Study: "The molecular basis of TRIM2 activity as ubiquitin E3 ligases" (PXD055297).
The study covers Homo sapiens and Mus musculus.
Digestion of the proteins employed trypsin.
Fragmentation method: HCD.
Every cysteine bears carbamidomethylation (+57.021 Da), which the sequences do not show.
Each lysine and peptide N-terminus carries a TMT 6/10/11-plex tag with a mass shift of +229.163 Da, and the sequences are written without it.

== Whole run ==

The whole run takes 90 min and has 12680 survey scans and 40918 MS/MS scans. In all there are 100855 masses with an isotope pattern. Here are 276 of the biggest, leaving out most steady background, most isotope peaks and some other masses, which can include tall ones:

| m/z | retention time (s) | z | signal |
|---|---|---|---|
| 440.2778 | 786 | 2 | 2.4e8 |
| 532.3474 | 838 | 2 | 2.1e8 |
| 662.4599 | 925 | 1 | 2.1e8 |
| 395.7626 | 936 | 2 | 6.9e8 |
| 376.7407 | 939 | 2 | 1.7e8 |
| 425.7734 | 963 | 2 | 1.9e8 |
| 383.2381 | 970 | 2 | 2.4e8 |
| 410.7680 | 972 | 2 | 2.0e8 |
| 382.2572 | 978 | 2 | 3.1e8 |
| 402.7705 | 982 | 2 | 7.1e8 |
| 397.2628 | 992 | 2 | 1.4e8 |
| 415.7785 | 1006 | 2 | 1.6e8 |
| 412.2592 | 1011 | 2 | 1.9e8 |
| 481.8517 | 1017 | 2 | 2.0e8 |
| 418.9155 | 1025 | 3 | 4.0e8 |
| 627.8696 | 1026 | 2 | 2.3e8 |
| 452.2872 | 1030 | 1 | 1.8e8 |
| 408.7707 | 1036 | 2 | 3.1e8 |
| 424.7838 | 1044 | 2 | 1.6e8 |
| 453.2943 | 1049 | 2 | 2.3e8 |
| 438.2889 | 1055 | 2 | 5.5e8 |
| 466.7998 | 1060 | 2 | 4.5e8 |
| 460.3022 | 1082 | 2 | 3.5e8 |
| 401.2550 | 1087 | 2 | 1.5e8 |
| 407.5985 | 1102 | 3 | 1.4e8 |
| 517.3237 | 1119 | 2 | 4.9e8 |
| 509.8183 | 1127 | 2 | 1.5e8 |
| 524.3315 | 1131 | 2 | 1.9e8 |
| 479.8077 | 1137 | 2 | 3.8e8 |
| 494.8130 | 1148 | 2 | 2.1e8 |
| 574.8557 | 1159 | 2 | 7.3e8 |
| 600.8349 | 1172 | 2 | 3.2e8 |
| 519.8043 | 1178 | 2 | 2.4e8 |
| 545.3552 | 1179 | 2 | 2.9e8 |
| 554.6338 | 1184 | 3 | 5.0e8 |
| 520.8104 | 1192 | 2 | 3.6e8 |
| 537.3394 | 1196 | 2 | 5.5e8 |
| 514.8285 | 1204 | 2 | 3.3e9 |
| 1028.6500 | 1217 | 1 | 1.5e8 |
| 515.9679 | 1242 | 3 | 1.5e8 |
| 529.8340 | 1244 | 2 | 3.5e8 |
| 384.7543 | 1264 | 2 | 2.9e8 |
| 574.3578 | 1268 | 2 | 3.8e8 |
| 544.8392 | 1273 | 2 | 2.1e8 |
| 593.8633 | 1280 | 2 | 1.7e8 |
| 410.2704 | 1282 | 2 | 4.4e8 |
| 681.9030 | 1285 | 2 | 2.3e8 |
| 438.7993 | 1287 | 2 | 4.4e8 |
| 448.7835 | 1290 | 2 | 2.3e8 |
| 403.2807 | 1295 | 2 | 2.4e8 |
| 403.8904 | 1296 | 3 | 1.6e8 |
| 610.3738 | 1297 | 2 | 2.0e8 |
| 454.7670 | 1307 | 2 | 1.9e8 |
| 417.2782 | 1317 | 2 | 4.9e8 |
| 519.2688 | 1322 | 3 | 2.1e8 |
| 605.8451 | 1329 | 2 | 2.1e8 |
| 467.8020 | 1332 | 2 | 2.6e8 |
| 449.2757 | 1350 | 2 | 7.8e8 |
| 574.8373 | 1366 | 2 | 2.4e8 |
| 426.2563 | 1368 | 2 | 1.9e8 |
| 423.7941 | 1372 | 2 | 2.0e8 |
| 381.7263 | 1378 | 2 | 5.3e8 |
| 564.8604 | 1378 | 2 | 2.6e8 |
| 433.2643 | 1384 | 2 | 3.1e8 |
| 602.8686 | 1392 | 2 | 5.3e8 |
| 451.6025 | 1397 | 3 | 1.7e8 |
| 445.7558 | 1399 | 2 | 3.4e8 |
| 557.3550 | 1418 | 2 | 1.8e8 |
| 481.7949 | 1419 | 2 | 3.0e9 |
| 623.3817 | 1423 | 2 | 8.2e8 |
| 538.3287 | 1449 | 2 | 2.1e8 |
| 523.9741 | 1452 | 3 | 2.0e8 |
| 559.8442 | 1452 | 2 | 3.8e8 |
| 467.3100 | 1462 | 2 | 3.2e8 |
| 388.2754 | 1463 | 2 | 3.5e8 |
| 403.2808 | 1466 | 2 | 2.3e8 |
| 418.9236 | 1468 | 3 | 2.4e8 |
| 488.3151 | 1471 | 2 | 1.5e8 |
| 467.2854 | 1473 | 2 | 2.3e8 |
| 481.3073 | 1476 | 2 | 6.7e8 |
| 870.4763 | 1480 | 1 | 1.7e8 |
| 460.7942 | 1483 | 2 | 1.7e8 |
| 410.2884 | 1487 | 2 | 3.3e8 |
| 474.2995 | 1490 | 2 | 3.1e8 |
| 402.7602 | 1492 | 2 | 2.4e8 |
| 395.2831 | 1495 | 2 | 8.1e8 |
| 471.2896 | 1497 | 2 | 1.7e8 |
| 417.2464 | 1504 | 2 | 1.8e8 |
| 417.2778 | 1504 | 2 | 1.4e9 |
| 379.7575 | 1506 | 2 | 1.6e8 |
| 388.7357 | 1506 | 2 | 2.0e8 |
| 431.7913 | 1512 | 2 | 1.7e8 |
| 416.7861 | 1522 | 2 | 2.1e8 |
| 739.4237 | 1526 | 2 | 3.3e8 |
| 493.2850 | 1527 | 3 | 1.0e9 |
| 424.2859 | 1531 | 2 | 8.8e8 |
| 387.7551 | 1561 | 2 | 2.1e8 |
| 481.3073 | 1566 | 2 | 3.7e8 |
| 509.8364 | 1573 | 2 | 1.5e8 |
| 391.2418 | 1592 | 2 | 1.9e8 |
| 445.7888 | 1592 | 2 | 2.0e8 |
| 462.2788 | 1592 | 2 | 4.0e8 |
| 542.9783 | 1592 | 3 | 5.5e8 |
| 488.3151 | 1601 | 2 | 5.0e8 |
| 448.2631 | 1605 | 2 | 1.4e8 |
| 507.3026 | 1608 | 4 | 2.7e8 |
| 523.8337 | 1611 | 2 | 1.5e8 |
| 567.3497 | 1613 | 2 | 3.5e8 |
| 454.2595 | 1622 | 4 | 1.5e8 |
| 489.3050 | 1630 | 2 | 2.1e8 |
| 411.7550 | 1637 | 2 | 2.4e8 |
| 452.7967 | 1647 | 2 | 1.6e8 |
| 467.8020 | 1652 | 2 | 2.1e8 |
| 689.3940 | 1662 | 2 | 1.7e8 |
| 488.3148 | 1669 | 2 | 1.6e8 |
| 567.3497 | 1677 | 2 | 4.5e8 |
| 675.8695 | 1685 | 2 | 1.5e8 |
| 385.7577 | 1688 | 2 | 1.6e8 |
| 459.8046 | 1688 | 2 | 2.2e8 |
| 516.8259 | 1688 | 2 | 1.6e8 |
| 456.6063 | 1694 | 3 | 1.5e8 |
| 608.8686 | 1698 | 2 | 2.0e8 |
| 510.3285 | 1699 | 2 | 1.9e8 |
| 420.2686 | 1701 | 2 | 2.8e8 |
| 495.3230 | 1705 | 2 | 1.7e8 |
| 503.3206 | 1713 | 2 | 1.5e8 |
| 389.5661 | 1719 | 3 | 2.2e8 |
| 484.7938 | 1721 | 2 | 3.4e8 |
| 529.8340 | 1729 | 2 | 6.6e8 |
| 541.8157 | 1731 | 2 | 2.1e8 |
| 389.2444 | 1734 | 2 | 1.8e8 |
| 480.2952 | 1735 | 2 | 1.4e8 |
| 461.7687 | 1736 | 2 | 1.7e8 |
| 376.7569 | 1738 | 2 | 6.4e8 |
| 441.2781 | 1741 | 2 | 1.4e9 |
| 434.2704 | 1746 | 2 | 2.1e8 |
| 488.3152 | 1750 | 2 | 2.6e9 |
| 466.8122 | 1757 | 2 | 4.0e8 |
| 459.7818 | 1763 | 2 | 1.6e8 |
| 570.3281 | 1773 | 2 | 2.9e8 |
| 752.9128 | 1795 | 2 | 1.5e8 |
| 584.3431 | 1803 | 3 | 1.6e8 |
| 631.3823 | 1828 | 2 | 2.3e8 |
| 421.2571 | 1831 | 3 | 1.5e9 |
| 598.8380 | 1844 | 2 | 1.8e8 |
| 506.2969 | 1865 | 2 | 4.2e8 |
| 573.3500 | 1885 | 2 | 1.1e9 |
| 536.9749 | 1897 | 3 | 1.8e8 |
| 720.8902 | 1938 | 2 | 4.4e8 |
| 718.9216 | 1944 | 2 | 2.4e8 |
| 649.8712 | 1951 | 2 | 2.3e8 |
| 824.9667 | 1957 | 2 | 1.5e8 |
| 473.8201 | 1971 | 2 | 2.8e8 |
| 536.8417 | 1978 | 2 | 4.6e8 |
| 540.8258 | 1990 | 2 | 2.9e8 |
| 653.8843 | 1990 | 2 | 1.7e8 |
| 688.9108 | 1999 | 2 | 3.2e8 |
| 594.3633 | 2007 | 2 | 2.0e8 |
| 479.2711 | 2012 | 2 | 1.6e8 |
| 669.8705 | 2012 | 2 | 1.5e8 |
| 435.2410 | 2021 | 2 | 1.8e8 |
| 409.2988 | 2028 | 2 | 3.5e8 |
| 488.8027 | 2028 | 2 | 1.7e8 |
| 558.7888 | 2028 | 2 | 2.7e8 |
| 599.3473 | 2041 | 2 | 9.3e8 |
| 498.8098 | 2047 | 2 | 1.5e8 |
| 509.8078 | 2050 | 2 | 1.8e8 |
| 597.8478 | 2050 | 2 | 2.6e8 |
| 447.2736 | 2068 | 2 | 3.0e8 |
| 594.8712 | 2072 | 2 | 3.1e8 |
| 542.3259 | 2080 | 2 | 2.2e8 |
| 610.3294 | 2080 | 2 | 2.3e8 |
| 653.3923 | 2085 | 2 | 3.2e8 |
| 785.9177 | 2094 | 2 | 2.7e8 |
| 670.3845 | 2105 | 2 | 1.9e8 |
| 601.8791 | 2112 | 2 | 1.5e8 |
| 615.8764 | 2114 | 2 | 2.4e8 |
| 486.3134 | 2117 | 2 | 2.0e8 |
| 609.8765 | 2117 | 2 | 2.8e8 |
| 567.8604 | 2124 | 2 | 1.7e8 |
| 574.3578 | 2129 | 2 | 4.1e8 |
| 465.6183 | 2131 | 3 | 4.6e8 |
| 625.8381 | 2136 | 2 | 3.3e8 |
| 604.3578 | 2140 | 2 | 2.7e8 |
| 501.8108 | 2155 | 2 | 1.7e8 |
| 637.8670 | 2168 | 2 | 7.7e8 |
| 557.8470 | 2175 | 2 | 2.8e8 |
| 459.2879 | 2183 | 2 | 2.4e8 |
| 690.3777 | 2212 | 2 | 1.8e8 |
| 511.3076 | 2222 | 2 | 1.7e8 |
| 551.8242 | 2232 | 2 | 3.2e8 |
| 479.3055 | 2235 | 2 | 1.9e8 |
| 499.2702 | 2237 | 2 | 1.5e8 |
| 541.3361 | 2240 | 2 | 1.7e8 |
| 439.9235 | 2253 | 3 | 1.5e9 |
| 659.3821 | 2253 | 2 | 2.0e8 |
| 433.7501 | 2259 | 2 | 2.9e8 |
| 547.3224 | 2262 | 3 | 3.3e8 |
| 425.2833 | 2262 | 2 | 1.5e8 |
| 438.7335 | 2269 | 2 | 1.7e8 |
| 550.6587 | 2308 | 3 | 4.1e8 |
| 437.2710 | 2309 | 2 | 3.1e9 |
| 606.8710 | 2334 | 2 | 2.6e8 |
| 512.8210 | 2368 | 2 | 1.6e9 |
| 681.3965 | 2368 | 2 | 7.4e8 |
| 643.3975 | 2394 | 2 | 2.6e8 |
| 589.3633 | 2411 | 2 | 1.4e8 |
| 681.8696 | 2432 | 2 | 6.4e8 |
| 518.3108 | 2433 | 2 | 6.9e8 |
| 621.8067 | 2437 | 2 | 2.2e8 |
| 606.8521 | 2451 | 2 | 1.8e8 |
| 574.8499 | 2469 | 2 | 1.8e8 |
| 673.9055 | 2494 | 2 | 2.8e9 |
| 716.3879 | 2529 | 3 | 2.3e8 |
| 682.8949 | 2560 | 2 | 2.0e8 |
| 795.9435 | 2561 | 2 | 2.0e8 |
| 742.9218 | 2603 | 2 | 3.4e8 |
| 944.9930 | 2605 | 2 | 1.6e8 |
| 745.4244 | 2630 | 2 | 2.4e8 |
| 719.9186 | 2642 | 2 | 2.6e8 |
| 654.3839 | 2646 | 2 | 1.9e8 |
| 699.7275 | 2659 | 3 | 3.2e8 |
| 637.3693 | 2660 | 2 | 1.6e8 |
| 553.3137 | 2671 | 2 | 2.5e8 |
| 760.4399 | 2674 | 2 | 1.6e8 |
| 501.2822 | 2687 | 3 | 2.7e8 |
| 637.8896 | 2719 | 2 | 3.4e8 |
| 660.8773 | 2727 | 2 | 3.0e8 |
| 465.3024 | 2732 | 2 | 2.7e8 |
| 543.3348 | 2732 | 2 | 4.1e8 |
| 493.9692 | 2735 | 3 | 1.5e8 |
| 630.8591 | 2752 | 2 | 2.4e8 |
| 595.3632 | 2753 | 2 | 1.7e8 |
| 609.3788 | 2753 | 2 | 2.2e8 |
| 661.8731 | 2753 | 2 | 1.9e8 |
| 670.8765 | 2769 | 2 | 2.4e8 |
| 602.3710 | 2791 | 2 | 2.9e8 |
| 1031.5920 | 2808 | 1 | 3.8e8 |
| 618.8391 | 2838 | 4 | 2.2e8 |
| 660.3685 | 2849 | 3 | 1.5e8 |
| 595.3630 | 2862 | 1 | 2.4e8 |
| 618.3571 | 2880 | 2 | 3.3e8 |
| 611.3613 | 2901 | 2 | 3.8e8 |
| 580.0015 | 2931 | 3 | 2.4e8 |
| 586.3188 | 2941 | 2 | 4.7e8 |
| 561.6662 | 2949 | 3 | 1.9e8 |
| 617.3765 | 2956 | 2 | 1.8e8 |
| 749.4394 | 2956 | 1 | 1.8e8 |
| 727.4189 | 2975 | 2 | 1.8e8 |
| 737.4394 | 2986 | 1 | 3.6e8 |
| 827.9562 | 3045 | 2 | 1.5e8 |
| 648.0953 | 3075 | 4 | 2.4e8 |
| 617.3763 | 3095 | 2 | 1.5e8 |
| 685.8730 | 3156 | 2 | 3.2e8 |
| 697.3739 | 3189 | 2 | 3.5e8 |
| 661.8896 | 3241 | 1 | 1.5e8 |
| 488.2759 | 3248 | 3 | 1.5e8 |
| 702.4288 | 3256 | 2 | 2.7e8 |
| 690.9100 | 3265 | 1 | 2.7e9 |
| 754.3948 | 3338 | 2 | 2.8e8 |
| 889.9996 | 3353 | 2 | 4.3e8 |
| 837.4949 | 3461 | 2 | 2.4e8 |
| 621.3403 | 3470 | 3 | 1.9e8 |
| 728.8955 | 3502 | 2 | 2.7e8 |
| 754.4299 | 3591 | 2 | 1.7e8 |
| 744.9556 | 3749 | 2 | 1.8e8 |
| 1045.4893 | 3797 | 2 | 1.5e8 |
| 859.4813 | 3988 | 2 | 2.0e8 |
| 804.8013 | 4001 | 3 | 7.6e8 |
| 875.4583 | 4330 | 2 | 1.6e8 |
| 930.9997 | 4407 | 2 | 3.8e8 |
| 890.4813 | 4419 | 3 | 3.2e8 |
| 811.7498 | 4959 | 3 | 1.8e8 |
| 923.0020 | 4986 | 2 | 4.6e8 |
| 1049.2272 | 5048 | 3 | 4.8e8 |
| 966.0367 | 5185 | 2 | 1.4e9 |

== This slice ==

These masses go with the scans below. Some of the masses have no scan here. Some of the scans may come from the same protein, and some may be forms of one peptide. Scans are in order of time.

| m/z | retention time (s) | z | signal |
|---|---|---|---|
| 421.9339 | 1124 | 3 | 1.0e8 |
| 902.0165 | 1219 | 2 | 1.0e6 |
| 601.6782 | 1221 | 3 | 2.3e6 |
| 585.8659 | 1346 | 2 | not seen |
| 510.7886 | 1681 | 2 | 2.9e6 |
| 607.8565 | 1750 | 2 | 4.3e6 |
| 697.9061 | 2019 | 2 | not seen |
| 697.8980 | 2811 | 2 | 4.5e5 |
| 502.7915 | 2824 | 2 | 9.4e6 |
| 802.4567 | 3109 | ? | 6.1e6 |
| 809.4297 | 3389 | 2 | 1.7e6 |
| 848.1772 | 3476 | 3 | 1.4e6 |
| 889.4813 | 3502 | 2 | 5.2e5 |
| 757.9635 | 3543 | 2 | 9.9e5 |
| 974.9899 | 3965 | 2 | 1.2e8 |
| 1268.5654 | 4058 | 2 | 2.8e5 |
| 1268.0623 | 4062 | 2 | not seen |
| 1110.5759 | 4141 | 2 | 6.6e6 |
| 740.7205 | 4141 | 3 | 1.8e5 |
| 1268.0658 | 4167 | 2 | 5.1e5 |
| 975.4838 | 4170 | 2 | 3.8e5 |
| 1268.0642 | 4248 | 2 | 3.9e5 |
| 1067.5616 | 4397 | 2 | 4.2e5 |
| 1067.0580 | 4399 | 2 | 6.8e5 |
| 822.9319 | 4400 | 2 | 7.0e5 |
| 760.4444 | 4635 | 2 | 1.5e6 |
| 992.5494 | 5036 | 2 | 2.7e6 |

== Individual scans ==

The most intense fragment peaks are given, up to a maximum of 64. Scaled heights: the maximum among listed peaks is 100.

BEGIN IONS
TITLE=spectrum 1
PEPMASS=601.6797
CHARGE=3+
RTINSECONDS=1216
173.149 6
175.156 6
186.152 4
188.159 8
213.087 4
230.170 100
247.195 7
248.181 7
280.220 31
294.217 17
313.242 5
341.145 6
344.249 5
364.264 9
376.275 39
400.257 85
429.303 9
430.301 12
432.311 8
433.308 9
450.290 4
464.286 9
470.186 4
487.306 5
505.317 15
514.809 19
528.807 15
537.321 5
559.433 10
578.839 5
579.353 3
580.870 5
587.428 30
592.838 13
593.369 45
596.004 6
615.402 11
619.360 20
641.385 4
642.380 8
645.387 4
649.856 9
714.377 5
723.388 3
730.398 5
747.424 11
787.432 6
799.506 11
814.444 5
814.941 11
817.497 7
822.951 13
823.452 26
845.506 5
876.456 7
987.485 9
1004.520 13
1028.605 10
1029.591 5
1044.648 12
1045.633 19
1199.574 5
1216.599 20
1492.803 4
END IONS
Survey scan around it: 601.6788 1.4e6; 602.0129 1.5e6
Ions assigned: 230.170: tag ion, 400.257: b3(2+), 376.275: y1, 587.428: b1, 619.360: y3, 1216.599: y8, 294.217: b1(2+), 528.807: b5(2+), 505.317: y2, 1004.520: y6, 592.838: b6(2+), 799.506: b3, 747.424: y4, 559.433: a1, 649.856: b7(2+), 464.286: b4(2+), 987.485: y6-NH3, 876.456: y5, 596.004: precursor-NH3(3+), 341.145: int PDQ, 714.377: b8(2+), 730.398: y4-NH3, 487.306: y2-H2O, 1199.574: y8-NH3, 213.087: int PD, 470.186: int PDQE
Top hit: KPDQEQNEK (0.99)
Protein: ATPase family AAA domain-containing protein 2 (Atad2, G3X963)

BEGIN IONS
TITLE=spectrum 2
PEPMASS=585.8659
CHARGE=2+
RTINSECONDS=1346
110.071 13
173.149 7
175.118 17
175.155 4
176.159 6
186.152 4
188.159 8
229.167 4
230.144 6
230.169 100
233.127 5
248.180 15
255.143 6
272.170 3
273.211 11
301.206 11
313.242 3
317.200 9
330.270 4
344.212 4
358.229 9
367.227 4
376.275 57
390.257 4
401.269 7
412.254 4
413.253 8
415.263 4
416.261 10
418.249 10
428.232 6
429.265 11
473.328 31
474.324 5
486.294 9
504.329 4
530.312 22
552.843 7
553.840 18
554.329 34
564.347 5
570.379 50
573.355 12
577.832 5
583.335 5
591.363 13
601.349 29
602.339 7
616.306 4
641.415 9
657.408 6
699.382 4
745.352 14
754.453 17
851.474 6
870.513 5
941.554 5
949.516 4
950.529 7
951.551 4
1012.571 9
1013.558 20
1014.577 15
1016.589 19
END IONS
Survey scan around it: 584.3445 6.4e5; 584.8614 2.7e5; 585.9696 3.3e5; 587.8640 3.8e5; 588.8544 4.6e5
Ions assigned: 230.169: tag ion, 376.275: y1, 570.379: y3, 473.328: y2, 601.349: b5, 530.312: b4, 573.355: a5, 301.206: b1, 429.265: b3, 273.211: a1, 358.229: b2, 641.415: y4, 401.269: a3, 583.335: b5-H2O
Top hit: AGATAPPK (0.99)
Protein: Sickle tail protein (Skt, A2AQ25)

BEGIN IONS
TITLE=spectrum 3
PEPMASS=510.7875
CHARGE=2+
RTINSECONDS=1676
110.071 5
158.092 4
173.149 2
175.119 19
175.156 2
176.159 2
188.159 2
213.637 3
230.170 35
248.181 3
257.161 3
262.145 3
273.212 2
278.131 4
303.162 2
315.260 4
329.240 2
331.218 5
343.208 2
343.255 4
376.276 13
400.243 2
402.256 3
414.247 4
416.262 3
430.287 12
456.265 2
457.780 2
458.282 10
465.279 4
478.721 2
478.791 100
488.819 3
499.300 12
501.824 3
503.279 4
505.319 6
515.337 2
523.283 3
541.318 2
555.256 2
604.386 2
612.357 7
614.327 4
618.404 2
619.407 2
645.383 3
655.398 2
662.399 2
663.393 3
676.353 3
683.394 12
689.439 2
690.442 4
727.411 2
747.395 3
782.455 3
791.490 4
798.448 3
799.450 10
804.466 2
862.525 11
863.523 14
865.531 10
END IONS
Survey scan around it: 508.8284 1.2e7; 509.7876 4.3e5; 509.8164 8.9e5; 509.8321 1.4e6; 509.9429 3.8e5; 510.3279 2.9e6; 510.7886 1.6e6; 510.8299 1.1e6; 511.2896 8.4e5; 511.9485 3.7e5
Ions assigned: 478.791: precursor-CH4SO(2+), 230.170: tag ion, 175.119: y1, 683.394: b5-CH4SO, 430.287: a2, 499.300: y5-CH4SO, 458.282: b2, 612.357: b4-CH4SO, 158.092: y1-NH3, 614.327: y6-CH4SO, 315.260: a1, 343.255: b1, 257.161: y2-NH3, 676.353: b4, 416.262: y4, 747.395: b5, 541.318: b3-CH4SO
Top hit: LDM[+15.9949]AAVR (0.99)
Protein: DNA mismatch repair protein Msh2 (Msh2, P43247)

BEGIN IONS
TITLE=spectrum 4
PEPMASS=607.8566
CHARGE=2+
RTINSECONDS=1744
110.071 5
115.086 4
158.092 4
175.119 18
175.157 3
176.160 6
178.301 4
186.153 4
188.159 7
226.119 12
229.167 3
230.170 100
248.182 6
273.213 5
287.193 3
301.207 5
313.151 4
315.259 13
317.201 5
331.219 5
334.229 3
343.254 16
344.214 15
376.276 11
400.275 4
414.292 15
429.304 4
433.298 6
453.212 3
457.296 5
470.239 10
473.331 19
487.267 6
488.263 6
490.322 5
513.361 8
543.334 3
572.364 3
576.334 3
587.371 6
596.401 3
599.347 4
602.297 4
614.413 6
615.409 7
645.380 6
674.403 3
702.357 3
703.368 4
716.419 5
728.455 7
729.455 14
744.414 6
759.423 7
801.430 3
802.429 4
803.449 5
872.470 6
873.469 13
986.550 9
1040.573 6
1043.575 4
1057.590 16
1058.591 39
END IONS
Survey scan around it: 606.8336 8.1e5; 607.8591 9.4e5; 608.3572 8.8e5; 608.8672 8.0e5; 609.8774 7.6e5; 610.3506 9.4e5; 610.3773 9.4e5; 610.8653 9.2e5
Ions assigned: 230.170: tag ion, 175.119: y1, 343.254: b1, 414.292: b2, 315.259: a1, 470.239: y4-NH3, 513.361: b3, 728.455: b5, 614.413: b4, 487.267: y4, 872.470: y8, 313.151: int TNP, 599.347: precursor-NH3(2+), 158.092: y1-NH3, 702.357: y6, 596.401: b4-H2O, 801.430: y7
Top hit: LAVTNPQSR (0.85); other (0.15)
Protein: Zinc finger protein 57 (Zfp57, Q8C6P8)

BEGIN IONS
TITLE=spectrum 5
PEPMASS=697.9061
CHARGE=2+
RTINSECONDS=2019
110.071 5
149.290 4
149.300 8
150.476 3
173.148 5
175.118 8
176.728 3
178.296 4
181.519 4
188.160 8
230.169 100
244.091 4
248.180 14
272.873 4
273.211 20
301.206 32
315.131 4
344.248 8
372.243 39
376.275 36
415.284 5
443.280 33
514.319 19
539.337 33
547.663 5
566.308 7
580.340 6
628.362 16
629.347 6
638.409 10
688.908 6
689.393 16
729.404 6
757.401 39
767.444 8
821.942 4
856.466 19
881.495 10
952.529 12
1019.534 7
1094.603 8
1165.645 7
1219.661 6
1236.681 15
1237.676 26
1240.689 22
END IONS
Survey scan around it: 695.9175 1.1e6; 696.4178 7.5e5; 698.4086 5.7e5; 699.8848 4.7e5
Ions assigned: 230.169: tag ion, 757.401: b6, 372.243: b2, 376.275: y1, 539.337: y2, 443.280: b3, 301.206: b1, 273.211: a1, 856.466: b7, 514.319: b4, 628.362: b5, 689.393: precursor-NH3(2+), 952.529: y6, 881.495: y5, 638.409: y3, 767.444: y4, 1094.603: y8, 344.248: a2, 1019.534: b8, 729.404: a6, 688.908: precursor-H2O(2+), 415.284: a3, 244.091: int NE, 315.131: int ANE
Top hit: AAAANEVYK (0.99)
Protein: Cytokine-like nuclear factor N-PAC (Glyr1, Q922P9)

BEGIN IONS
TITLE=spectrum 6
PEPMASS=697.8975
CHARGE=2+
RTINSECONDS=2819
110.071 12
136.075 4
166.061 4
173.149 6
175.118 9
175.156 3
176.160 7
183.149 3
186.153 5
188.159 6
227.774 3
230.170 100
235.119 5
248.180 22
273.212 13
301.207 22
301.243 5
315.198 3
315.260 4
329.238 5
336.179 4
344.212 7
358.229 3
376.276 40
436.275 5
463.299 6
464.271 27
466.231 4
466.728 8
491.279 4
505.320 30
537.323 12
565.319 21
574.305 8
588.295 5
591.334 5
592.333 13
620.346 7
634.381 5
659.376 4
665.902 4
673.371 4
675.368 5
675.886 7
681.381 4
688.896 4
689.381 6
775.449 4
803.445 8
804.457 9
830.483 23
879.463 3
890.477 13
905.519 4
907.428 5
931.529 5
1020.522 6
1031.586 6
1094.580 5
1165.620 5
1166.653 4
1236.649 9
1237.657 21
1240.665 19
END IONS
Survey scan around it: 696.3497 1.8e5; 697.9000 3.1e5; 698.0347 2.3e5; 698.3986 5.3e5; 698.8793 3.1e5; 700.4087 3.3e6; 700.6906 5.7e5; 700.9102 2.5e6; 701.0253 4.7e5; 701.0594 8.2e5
Ions assigned: 230.170: tag ion, 376.276: y1, 505.320: y2, 464.271: b2, 830.483: y5, 301.207: b1, 565.319: b3, 890.477: b6, 273.212: a1, 537.323: a3, 620.346: y3, 689.381: precursor-NH3(2+), 931.529: y6, 436.275: a2, 688.896: precursor-H2O(2+), 775.449: b5, 136.075: immonium Y
Top hit: AYTPLDEK (0.99)
Protein: Mortality factor 4-like protein 1 (Morf4l1, P60762) (or a close relative)

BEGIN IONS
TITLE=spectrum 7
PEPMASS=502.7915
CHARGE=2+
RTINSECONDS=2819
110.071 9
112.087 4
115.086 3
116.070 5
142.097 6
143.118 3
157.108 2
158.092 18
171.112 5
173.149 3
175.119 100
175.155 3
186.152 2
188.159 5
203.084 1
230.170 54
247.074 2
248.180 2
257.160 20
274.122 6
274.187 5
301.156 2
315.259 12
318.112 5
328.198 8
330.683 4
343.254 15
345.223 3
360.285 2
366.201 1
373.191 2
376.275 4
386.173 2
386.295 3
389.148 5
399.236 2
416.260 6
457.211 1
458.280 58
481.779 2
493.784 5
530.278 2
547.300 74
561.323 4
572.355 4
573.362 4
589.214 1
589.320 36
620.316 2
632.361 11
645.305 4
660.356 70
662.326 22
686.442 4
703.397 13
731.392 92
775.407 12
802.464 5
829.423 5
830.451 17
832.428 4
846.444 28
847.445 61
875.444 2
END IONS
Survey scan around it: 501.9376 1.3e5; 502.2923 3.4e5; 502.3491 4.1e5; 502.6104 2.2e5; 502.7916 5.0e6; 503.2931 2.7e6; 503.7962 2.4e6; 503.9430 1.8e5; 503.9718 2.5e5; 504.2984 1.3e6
Compared with scan 3, the neutral mass is about 15.99 Da lighter. Recurring here: that scan's b1, b2, y1 and y4. Shifted by that mass: that scan's b4 to 660.356, b5 to 731.392.
Ions assigned: 175.119: y1, 731.392: b5, 547.300: y5, 660.356: b4, 458.280: b2, 230.170: tag ion, 589.320: b3, 662.326: y6, 257.160: y2-NH3, 158.092: y1-NH3, 343.254: b1, 703.397: a5, 315.259: a1, 632.361: a4, 328.198: y3-NH3, 416.260: y4, 274.122: int MAA, 389.148: int DMAA, 171.112: int AV, 274.187: y2, 318.112: int DMA, 493.784: precursor-H2O(2+), 645.305: y6-NH3, 561.323: a3, 112.087: immonium R-NH3, 143.118: int AV-CO, 345.223: y3, 157.108: y1-H2O, 247.074: int DM, 530.278: y5-NH3, 373.191: int MAAV, 399.236: y4-NH3, 203.084: int MA
Top hit: LDMAAVR (0.99)
Protein: DNA mismatch repair protein Msh2 (Msh2, P43247)

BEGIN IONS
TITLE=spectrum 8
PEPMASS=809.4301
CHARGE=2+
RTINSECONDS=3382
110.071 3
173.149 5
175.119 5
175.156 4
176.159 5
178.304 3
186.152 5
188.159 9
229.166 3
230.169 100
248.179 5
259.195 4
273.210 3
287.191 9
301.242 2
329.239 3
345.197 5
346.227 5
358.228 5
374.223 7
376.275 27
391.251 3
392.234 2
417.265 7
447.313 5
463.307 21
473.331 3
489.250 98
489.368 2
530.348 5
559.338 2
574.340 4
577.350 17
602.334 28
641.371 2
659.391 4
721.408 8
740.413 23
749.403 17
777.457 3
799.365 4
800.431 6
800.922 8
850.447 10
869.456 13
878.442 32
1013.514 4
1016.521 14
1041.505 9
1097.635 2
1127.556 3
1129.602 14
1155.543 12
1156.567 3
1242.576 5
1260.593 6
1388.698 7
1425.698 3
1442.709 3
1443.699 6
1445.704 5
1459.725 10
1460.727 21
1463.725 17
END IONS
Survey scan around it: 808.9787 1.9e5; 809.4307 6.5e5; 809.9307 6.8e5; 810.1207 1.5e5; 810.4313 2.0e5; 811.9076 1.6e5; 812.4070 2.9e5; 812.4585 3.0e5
Ions assigned: 230.169: tag ion, 489.250: b3, 878.442: b6, 602.334: b4, 376.275: y1, 740.413: y4, 463.307: y2, 577.350: y3, 749.403: b5, 1129.602: y7, 1016.521: y6, 869.456: y5, 1155.543: b8, 850.447: a6, 1041.505: b7, 287.191: b1, 721.408: a5, 800.922: precursor-NH3(2+), 374.223: b2, 346.227: a2, 1242.576: b9, 259.195: a1, 574.340: a4, 1013.514: a7, 1127.556: a8, 559.338: y3-H2O
Top hit: GSDIFEYNSK (0.99)
Protein: Teneurin-2 (Tenm2, Q9WTS5)

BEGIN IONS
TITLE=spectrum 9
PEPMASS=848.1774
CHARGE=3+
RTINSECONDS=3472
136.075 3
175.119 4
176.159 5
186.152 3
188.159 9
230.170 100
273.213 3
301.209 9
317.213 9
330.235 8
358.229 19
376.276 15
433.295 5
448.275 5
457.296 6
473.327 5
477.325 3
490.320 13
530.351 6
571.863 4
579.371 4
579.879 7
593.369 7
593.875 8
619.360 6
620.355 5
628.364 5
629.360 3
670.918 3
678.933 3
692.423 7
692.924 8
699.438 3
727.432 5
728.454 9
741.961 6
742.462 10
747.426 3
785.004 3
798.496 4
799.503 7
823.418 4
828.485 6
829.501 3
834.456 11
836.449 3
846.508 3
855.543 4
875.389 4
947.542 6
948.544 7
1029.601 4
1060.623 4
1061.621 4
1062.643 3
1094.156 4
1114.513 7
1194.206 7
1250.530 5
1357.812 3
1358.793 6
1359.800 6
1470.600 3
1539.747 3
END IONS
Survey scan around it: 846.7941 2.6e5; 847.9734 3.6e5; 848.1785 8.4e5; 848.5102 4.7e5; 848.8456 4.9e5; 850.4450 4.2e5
Ions assigned: 230.170: tag ion, 358.229: b1, 376.276: y1, 490.320: y3, 834.456: y6, 692.924: b9(2+) iso1, 330.235: a1, 593.875: b7(2+) iso1, 948.544: y7 iso1, 692.423: b9(2+), 593.369: b7(2+), 457.296: b2, 619.360: y4, 947.542: y7, 741.961: b10(2+), 828.485: b6, 628.364: b4, 727.432: b5, 433.295: y2, 798.496: b11(2+), 1061.621: y8 iso1, 1060.623: y8, 1357.812: y11, 699.438: a5, 747.426: y5
Top hit: QVGNVTKPTVIISQEGGK (0.99)
Protein: Fatty acid-binding protein, brain (Fabp7, P51880)

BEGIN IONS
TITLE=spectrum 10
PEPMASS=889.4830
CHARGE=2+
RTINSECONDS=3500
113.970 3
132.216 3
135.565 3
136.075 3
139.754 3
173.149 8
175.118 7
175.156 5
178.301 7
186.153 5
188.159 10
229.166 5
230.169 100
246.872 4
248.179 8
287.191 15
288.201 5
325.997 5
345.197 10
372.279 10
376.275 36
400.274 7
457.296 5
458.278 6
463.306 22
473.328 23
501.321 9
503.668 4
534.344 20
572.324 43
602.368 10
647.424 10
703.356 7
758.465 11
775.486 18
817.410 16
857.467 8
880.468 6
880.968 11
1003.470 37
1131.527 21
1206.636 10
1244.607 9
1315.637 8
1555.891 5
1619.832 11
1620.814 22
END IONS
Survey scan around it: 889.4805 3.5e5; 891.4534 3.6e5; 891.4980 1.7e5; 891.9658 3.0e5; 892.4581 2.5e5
Ions assigned: 230.169: tag ion, 572.324: b4, 1003.470: b8, 376.275: y1, 463.306: y2, 1131.527: b9, 534.344: y3, 775.486: y5, 817.410: b6, 287.191: b1, 758.465: y5-NH3, 880.968: precursor-NH3(2+), 647.424: y4, 372.279: a2, 1206.636: y9, 1244.607: b10, 1315.637: b11, 703.356: b5, 400.274: b2, 880.468: precursor-H2O(2+), 457.296: b3
Top hit: GLGDMNADQLASK (0.99)
Protein: ATPase GET3 (Get3, O54984)

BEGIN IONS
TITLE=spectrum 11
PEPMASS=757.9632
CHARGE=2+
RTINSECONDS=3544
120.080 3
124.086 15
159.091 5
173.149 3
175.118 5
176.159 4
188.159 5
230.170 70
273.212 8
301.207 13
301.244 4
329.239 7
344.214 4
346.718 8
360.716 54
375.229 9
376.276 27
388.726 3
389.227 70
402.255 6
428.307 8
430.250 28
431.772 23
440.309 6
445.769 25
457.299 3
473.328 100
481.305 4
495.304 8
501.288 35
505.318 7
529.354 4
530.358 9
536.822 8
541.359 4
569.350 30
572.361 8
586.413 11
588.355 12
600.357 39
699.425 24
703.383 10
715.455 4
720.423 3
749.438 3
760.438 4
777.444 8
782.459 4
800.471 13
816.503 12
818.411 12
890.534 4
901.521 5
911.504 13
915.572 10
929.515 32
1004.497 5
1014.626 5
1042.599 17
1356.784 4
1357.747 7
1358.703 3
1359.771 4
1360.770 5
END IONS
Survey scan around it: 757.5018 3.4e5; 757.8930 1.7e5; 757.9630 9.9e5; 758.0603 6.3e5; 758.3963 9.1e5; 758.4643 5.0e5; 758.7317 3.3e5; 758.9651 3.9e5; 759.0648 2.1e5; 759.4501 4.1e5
Ions assigned: 473.328: y2, 230.170: tag ion, 600.357: b4, 501.288: b3, 929.515: b7, 430.250: b2, 376.276: y1, 699.425: b5, 1042.599: b8, 800.471: b6, 911.504: b7-H2O, 301.207: b1, 816.503: y5, 586.413: y3, 915.572: y6, 273.212: a1, 572.361: a4, 402.255: a2, 901.521: a7, 782.459: b6-H2O, 715.455: y4
Top hit: AEAVVTEIPK (0.99)
Protein: 60 kDa heat shock protein, mitochondrial (Hspd1, P63038)

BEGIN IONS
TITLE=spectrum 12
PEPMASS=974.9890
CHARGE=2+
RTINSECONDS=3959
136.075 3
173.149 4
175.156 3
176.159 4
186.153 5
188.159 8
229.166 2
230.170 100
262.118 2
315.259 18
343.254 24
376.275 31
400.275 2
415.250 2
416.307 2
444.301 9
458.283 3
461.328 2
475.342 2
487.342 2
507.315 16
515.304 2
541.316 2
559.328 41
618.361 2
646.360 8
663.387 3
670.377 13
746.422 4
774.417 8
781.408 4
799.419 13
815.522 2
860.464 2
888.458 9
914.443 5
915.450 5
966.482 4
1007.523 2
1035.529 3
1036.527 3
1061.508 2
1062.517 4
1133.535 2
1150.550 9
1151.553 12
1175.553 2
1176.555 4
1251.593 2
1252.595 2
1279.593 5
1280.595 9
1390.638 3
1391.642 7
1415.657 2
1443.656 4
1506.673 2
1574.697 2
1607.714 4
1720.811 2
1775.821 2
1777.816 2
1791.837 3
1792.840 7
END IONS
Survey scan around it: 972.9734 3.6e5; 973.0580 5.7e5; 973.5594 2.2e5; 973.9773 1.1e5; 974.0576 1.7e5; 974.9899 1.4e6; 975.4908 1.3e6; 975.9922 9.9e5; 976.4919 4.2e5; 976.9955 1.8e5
Ions assigned: 230.170: tag ion, 559.328: b3, 376.275: y1, 343.254: b1, 315.259: a1, 507.315: y2, 799.419: y4, 670.377: y3, 1151.553: b8 iso1, 444.301: b2, 1150.550: b8, 888.458: b6, 774.417: b5, 646.360: b4, 915.450: y5 iso1, 914.443: y5, 1279.593: b9, 781.408: y4-H2O, 746.422: a5, 966.482: precursor-NH3(2+), 1036.527: b7 iso1, 136.075: immonium Y, 1035.529: b7, 1390.638: y9, 1175.553: y7, 1061.508: y6, 860.464: a6, 1133.535: b8-NH3, 416.307: a2, 541.316: b3-H2O, 1252.595: a9 iso1, 1251.593: a9, 618.361: a4, 262.118: int NF
Top hit: LTDSQNFDEYMK (0.99)
Protein: Fatty acid-binding protein, brain (Fabp7, P51880)

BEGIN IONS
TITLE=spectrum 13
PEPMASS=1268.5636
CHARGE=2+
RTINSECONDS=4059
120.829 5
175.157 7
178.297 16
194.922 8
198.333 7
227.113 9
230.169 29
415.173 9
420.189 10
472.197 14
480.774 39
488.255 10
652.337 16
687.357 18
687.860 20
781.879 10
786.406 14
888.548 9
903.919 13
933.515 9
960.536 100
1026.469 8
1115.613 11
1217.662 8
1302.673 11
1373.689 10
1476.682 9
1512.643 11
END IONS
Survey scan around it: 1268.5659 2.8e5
Ions assigned: 960.536: b4, 230.169: tag ion, 903.919: b14(2+), 1302.673: b8, 488.255: b2, 420.189: y5-CH4SO, 1373.689: b9, 1026.469: b17(2+)
Top hit: EEKDPGMGAMGGMGGGMGGGM[+15.9949]F as its M+1 isotope (0.50); EEKDPGMGAMGGMGGGM[+15.9949]GGGMF as its M+1 isotope (0.20); EEKDPGMGAMGGM[+15.9949]GGGMGGGMF as its M+1 isotope (0.10); EEKDPGMGAM[+15.9949]GGMGGGMGGGMF as its M+1 isotope (0.05)
Protein: 60 kDa heat shock protein, mitochondrial (Hspd1, P63038)

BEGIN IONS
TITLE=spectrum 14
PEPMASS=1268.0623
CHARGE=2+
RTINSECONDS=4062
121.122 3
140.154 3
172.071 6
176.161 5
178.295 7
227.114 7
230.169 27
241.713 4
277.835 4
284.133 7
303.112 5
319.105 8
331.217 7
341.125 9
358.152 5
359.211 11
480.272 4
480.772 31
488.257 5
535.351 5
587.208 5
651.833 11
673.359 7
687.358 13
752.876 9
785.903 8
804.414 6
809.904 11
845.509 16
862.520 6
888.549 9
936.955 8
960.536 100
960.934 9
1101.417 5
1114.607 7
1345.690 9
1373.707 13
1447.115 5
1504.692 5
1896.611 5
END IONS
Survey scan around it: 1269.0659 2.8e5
Ions assigned: 960.536: b4, 230.169: tag ion, 845.509: b3, 1373.707: b9, 809.904: b12(2+), 359.211: b1, 319.105: int GGGM[+15.9949], 1114.607: b6, 331.217: a1, 172.071: int GGG, 303.112: int GGMG, 488.257: b2
Top hit: EEKDPGMGAMGGMGGGMGGGM[+15.9949]F (0.40); EEKDPGMGAMGGMGGGM[+15.9949]GGGMF (0.35); EEKDPGMGAMGGM[+15.9949]GGGMGGGMF (0.15)
Protein: 60 kDa heat shock protein, mitochondrial (Hspd1, P63038)

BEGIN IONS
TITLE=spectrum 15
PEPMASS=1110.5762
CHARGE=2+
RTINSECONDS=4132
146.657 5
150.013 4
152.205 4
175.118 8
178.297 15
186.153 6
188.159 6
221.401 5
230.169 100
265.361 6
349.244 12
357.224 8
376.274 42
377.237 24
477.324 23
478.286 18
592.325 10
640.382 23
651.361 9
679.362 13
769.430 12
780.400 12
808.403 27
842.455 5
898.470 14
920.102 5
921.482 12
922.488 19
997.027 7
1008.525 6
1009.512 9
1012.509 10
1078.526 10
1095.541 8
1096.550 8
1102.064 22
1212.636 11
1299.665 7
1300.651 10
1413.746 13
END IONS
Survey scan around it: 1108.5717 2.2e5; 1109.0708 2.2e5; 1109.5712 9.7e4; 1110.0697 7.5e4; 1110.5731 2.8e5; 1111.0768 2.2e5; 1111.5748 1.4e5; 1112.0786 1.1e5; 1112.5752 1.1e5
Ions assigned: 230.169: tag ion, 376.274: y1, 808.403: b5, 377.237: b1, 477.324: y2, 640.382: y3, 1102.064: precursor-NH3(2+), 478.286: b2, 898.470: y5, 679.362: b4, 349.244: a1, 769.430: y4, 921.482: b6, 1212.636: y8, 592.325: b3, 1012.509: y6, 1078.526: b8-NH3, 651.361: a4, 1096.550: b8 iso1, 1095.541: b8, 1299.665: y9, 1008.525: b7
Top hit: FTNSELSSLNEEYTK (0.99)
Protein: DNA mismatch repair protein Msh2 (Msh2, P43247)

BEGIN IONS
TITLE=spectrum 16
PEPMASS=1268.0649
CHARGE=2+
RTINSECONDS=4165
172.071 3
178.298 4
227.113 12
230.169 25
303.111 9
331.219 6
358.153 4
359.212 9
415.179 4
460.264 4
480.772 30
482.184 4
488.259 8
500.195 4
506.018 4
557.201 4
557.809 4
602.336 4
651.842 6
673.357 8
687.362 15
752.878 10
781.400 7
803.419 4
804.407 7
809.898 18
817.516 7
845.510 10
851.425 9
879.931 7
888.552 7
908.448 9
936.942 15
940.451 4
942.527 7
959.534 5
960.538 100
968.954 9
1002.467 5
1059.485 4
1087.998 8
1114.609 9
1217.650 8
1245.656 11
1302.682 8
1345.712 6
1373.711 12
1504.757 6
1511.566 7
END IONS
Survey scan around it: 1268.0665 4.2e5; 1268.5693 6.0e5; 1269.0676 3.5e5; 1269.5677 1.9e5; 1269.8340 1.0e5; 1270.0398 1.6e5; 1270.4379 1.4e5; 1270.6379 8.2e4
Ions assigned: 960.538: b4, 230.169: tag ion, 809.898: b12(2+), 1373.711: b9, 1245.656: b7, 845.510: b3, 359.212: b1, 1114.609: b6, 968.954: b16(2+), 303.111: int GGGM, 1302.682: b8, 488.259: b2, 817.516: a3, 781.400: b11(2+), 942.527: b4-H2O, 1345.712: a9, 1504.757: b10, 331.219: a1, 602.336: int EKD, 940.451: b15(2+), 460.264: a2, 172.071: int GGG
Top hit: EEKDPGMGAMGGM[+15.9949]GGGMGGGMF (0.90)
Protein: 60 kDa heat shock protein, mitochondrial (Hspd1, P63038)

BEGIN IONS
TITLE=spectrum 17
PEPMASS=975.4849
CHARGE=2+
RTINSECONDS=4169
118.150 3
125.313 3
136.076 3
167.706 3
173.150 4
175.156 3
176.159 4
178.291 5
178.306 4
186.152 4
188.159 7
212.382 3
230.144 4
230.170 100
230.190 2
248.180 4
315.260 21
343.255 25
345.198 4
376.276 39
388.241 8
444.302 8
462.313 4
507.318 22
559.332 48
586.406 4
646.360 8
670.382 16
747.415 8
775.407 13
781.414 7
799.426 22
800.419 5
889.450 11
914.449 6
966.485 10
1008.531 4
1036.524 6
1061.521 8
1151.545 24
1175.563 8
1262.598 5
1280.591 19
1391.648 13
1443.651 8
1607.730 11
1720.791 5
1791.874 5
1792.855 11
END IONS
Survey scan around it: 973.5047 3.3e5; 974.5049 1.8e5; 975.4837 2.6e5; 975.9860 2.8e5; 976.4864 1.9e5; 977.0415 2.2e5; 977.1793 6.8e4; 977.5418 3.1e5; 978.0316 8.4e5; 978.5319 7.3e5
Relative to scan 12, the neutral mass is about 0.99 Da heavier. The peaks in common include scan 12's b4, y1, y2, y3, y4, y5, y6 and y7. Moved by the same mass: that scan's b5 to 775.407, b6 to 889.450, b7 to 1036.524, b8 to 1151.545, b9 to 1280.591.
Ions assigned: 230.170: tag ion, 559.332: b3, 376.276: y1, 343.255: b1, 1151.545: b8, 507.318: y2, 799.426: y4, 315.260: a1, 1280.591: b9, 670.382: y3, 775.407: b5, 1391.648: y9, 889.450: b6, 1607.730: y11, 966.485: precursor-H2O(2+), 646.360: b4, 1443.651: b10, 1175.563: y7, 444.302: b2, 747.415: a5, 1061.521: y6, 781.414: y4-H2O, 1036.524: b7, 914.449: y5, 136.076: immonium Y
Top hit: LTDSQ[+0.9840]NFDEYMK (0.99)
Protein: Fatty acid-binding protein, brain (Fabp7, P51880)

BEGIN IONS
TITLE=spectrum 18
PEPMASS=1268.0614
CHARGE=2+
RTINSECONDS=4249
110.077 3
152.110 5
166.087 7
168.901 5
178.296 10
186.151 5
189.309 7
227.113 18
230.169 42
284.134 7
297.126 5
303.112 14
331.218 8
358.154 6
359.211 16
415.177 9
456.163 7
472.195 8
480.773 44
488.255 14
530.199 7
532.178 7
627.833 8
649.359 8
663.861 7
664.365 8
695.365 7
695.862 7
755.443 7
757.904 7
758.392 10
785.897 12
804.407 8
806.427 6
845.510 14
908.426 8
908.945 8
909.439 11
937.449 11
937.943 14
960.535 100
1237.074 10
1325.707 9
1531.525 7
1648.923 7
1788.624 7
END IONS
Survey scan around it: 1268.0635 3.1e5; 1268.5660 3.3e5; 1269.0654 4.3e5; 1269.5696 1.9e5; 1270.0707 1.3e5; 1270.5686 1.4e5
Ions assigned: 960.535: b4, 230.169: tag ion, 359.211: b1, 845.510: b3, 488.255: b2, 303.112: int GGMG, 1325.707: b9-CH4SO, 331.218: a1, 166.087: y1, 297.126: y2
Top hit: EEKDPGM[+15.9949]GAMGGMGGGMGGGMF (0.45); EEKDPGMGAM[+15.9949]GGMGGGMGGGMF (0.15); EEKDPGMGAMGGM[+15.9949]GGGMGGGMF (0.15); EEKDPGMGAMGGMGGGM[+15.9949]GGGMF (0.10)
Protein: 60 kDa heat shock protein, mitochondrial (Hspd1, P63038)

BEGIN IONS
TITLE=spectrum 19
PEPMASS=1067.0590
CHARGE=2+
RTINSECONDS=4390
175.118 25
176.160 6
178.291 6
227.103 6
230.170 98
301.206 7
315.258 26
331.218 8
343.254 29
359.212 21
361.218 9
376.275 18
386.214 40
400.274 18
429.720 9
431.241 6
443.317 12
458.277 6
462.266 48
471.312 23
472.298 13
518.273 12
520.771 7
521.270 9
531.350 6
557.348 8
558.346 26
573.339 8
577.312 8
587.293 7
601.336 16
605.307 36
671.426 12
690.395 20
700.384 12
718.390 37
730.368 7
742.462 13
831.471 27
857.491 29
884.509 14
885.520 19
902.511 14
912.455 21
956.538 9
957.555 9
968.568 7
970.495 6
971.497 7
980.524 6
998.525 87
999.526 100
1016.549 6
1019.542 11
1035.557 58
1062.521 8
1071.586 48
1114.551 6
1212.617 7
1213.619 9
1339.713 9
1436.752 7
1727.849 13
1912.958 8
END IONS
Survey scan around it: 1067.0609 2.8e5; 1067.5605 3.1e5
Ions assigned: 999.526: y9-CH4SO iso1, 230.170: tag ion, 998.525: y9-CH4SO, 1071.586: b9, 462.266: y4, 857.491: b7, 343.254: b1, 558.346: b4, 315.258: a1, 175.118: y1, 471.312: b3, 400.274: b2, 742.462: b6, 443.317: a3, 671.426: b5, 361.218: y3, 1213.619: y11-CH4SO iso1, 1062.521: y9, 1212.617: y11-CH4SO
Top hit: IGASLADVDPM[+15.9949]QLDTSVR (0.99)
Protein: ATPase family AAA domain-containing protein 2 (Atad2, G3X963)

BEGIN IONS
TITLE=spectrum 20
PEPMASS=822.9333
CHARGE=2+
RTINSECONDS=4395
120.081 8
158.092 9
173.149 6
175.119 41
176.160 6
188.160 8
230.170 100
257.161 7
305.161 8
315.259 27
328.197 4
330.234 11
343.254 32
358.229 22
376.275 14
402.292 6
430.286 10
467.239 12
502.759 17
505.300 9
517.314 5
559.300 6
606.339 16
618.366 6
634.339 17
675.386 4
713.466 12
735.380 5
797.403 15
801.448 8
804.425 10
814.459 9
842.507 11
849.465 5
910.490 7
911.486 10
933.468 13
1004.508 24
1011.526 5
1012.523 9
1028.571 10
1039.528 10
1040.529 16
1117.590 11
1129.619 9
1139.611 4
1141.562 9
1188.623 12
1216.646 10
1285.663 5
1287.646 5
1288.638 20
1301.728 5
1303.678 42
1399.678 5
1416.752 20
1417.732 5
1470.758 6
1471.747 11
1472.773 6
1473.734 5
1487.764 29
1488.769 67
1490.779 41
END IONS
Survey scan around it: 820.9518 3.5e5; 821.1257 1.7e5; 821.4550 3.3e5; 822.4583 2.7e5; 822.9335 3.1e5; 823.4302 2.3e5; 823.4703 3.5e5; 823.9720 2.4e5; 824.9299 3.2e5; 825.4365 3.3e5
Ions assigned: 230.170: tag ion, 175.119: y1, 358.229: b1, 634.339: b3, 606.339: y5, 797.403: b4, 330.234: a1, 1039.528: b6, 505.300: b2, 158.092: y1-NH3, 305.161: y2-NH3, 120.081: immonium F, 910.490: b5, 1470.758: b10, 1011.526: y8, 1287.646: y10, 735.380: y6
Top hit: QFEYIEVGQFR (0.99)
Protein: Huntingtin (Htt, P42859)

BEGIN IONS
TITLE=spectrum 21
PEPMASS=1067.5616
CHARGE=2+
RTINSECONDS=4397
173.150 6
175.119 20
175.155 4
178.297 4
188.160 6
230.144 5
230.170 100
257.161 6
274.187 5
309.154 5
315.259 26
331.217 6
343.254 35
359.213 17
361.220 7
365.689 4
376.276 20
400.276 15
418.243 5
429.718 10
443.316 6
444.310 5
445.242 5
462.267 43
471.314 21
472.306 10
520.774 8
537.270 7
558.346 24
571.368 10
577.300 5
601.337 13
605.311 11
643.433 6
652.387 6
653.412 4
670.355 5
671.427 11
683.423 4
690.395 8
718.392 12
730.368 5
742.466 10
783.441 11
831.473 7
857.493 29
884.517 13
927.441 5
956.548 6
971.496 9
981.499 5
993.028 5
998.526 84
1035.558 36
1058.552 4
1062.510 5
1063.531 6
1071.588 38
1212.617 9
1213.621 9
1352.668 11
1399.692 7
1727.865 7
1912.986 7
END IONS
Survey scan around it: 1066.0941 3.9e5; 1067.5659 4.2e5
Ions assigned: 230.170: tag ion, 998.526: y9-CH4SO, 462.267: y4, 1071.588: b9, 343.254: b1, 857.493: b7, 315.259: a1, 558.346: b4, 471.314: b3, 175.119: y1, 400.276: b2, 671.427: b5, 742.466: b6, 1213.621: y11-CH4SO iso1, 1212.617: y11-CH4SO, 361.220: y3, 257.161: y2-NH3, 443.316: a3, 643.433: a5, 274.187: y2, 445.242: y4-NH3, 653.412: b5-H2O, 1058.552: precursor-NH3(2+)
Top hit: IGASLADVDPM[+15.9949]QLDTSVR as its M+1 isotope (0.95)
Protein: ATPase family AAA domain-containing protein 2 (Atad2, G3X963)

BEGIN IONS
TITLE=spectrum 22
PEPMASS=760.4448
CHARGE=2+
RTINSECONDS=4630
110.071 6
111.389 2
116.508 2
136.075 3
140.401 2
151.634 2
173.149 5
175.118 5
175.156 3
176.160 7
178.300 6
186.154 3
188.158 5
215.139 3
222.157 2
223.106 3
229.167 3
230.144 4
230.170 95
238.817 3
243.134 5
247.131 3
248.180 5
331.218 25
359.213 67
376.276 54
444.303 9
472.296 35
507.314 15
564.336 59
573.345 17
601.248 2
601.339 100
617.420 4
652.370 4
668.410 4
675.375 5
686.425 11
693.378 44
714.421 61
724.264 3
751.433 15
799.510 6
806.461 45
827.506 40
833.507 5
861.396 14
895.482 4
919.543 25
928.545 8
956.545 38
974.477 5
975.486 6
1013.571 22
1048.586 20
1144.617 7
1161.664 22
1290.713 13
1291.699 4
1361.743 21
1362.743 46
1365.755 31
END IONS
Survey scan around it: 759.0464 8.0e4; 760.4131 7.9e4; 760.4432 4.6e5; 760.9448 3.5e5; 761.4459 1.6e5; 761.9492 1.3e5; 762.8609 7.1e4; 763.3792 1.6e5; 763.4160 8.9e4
Ions assigned: 601.339: b3, 230.170: tag ion, 359.213: b1, 714.421: b4, 564.336: y3, 376.276: y1, 806.461: y5, 693.378: y4, 827.506: b5, 956.545: b6, 472.296: b2, 331.218: a1, 919.543: y6, 1013.571: b7, 1161.664: y8, 1048.586: y7, 573.345: a3, 751.433: precursor-H2O(2+), 507.314: y2, 686.425: a4, 444.303: a2, 1144.617: b8, 799.510: a5, 243.134: int LE, 675.375: y4-H2O, 215.139: int LE-CO
Top hit: ELEIIEGMK (0.99)
Protein: 60 kDa heat shock protein, mitochondrial (Hspd1, P63038)

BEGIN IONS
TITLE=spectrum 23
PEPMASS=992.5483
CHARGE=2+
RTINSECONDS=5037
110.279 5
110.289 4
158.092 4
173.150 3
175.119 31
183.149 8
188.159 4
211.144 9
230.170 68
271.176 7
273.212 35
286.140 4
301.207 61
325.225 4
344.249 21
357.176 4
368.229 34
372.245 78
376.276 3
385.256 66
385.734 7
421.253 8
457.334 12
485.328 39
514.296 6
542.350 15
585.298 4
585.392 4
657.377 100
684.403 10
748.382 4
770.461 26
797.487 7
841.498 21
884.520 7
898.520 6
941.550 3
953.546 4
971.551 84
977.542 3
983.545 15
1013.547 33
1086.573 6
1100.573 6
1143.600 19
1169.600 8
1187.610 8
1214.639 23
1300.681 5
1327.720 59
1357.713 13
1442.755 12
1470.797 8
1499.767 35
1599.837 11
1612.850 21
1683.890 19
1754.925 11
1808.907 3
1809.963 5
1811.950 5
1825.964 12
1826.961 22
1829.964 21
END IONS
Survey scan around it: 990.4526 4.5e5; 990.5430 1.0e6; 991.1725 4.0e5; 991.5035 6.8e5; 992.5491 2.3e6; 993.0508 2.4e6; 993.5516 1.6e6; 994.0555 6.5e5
Ions assigned: 657.377: b5, 971.551: y9, 372.245: b2, 230.170: tag ion, 385.256: y3, 301.207: b1, 1327.720: y13, 485.328: b3, 1499.767: y15, 273.212: a1, 368.229: y3-NH3, 1013.547: b9, 175.119: y1, 770.461: b6, 1214.639: y12, 1612.850: y16, 344.249: a2, 841.498: b7, 1143.600: y11, 1683.890: y17, 542.350: b4, 983.545: precursor-H2O(2+), 1357.713: b13, 1442.755: y14, 457.334: a3, 1599.837: b15, 684.403: y6, 211.144: int PL, 183.149: int PL-CO, 1470.797: b14, 1187.610: b11, 1169.600: b11-H2O, 271.176: y2-NH3, 797.487: y7, 884.520: y8, 898.520: b8, 1100.573: b10, 1086.573: y10, 514.296: y4, 1809.963: b17, 158.092: y1-NH3, 357.176: int ALGD, 953.546: y9-H2O, 286.140: int LGD
Top hit: AALGDLAGDSSLGLEPLR (0.99)
Protein: E3 ubiquitin-protein ligase RNF130 (Rnf130, Q8VEM1)

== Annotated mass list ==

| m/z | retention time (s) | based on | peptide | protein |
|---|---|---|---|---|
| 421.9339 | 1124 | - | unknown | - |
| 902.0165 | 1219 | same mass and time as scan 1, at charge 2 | KPDQEQNEK | Atad2 |
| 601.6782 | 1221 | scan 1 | KPDQEQNEK | Atad2 |
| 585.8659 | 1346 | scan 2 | AGATAPPK | Skt |
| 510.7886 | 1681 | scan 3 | LDM[+15.9949]AAVR | Msh2 |
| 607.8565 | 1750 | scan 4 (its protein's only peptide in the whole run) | LAVTNPQSR | Zfp57 (rests on one peptide) |
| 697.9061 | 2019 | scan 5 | AAAANEVYK | Glyr1 |
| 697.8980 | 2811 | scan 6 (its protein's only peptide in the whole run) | AYTPLDEK | Morf4l1 (or a close relative) (rests on one peptide) |
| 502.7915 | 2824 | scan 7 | LDMAAVR | Msh2 |
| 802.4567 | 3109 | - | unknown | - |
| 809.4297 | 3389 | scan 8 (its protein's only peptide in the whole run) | GSDIFEYNSK | Tenm2 (rests on one peptide) |
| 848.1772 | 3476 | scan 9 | QVGNVTKPTVIISQEGGK | Fabp7 |
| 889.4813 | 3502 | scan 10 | GLGDMNADQLASK | Get3 |
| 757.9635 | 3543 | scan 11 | AEAVVTEIPK | Hspd1 |
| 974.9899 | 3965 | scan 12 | LTDSQNFDEYMK | Fabp7 |
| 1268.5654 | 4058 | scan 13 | EEKDPGMGAMGGMGGGMGGGM[+15.9949]F as its M+1 isotope (site uncertain) | Hspd1 |
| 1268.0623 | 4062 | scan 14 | EEKDPGMGAMGGMGGGMGGGM[+15.9949]F (site uncertain) | Hspd1 |
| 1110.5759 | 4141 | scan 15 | FTNSELSSLNEEYTK | Msh2 |
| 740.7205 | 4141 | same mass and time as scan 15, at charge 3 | FTNSELSSLNEEYTK | Msh2 |
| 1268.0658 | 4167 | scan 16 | EEKDPGMGAMGGM[+15.9949]GGGMGGGMF | Hspd1 |
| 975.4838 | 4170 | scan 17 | LTDSQ[+0.9840]NFDEYMK | Fabp7 |
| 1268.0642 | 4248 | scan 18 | EEKDPGM[+15.9949]GAMGGMGGGMGGGMF (site uncertain) | Hspd1 |
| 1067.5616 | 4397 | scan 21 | IGASLADVDPM[+15.9949]QLDTSVR as its M+1 isotope | Atad2 |
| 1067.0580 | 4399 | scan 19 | IGASLADVDPM[+15.9949]QLDTSVR | Atad2 |
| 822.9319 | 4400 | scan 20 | QFEYIEVGQFR | Htt |
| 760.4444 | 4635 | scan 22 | ELEIIEGMK | Hspd1 |
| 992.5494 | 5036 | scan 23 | AALGDLAGDSSLGLEPLR | Rnf130 |

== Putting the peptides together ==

- Scans 1, 19 and 21: 2 peptides of ATPase family AAA domain-containing protein 2 (Atad2, G3X963). These scans cover residues 386-403 and 1111-1119 of its 1364 residues.
- Scans 3, 7 and 15: 2 peptides of DNA mismatch repair protein Msh2 (Msh2, P43247). These scans cover residues 302-308 and 551-565 of its 935 residues.
- Scans 9, 12 and 17: 2 peptides of Fatty acid-binding protein, brain (Fabp7, P51880). These scans cover residues 11-22 and 32-49 of its 132 residues.
- Scans 11, 13, 14, 16, 18 and 22: 3 peptides of 60 kDa heat shock protein, mitochondrial (Hspd1, P63038). These scans cover residues 210-218 and 542-573 of its 573 residues.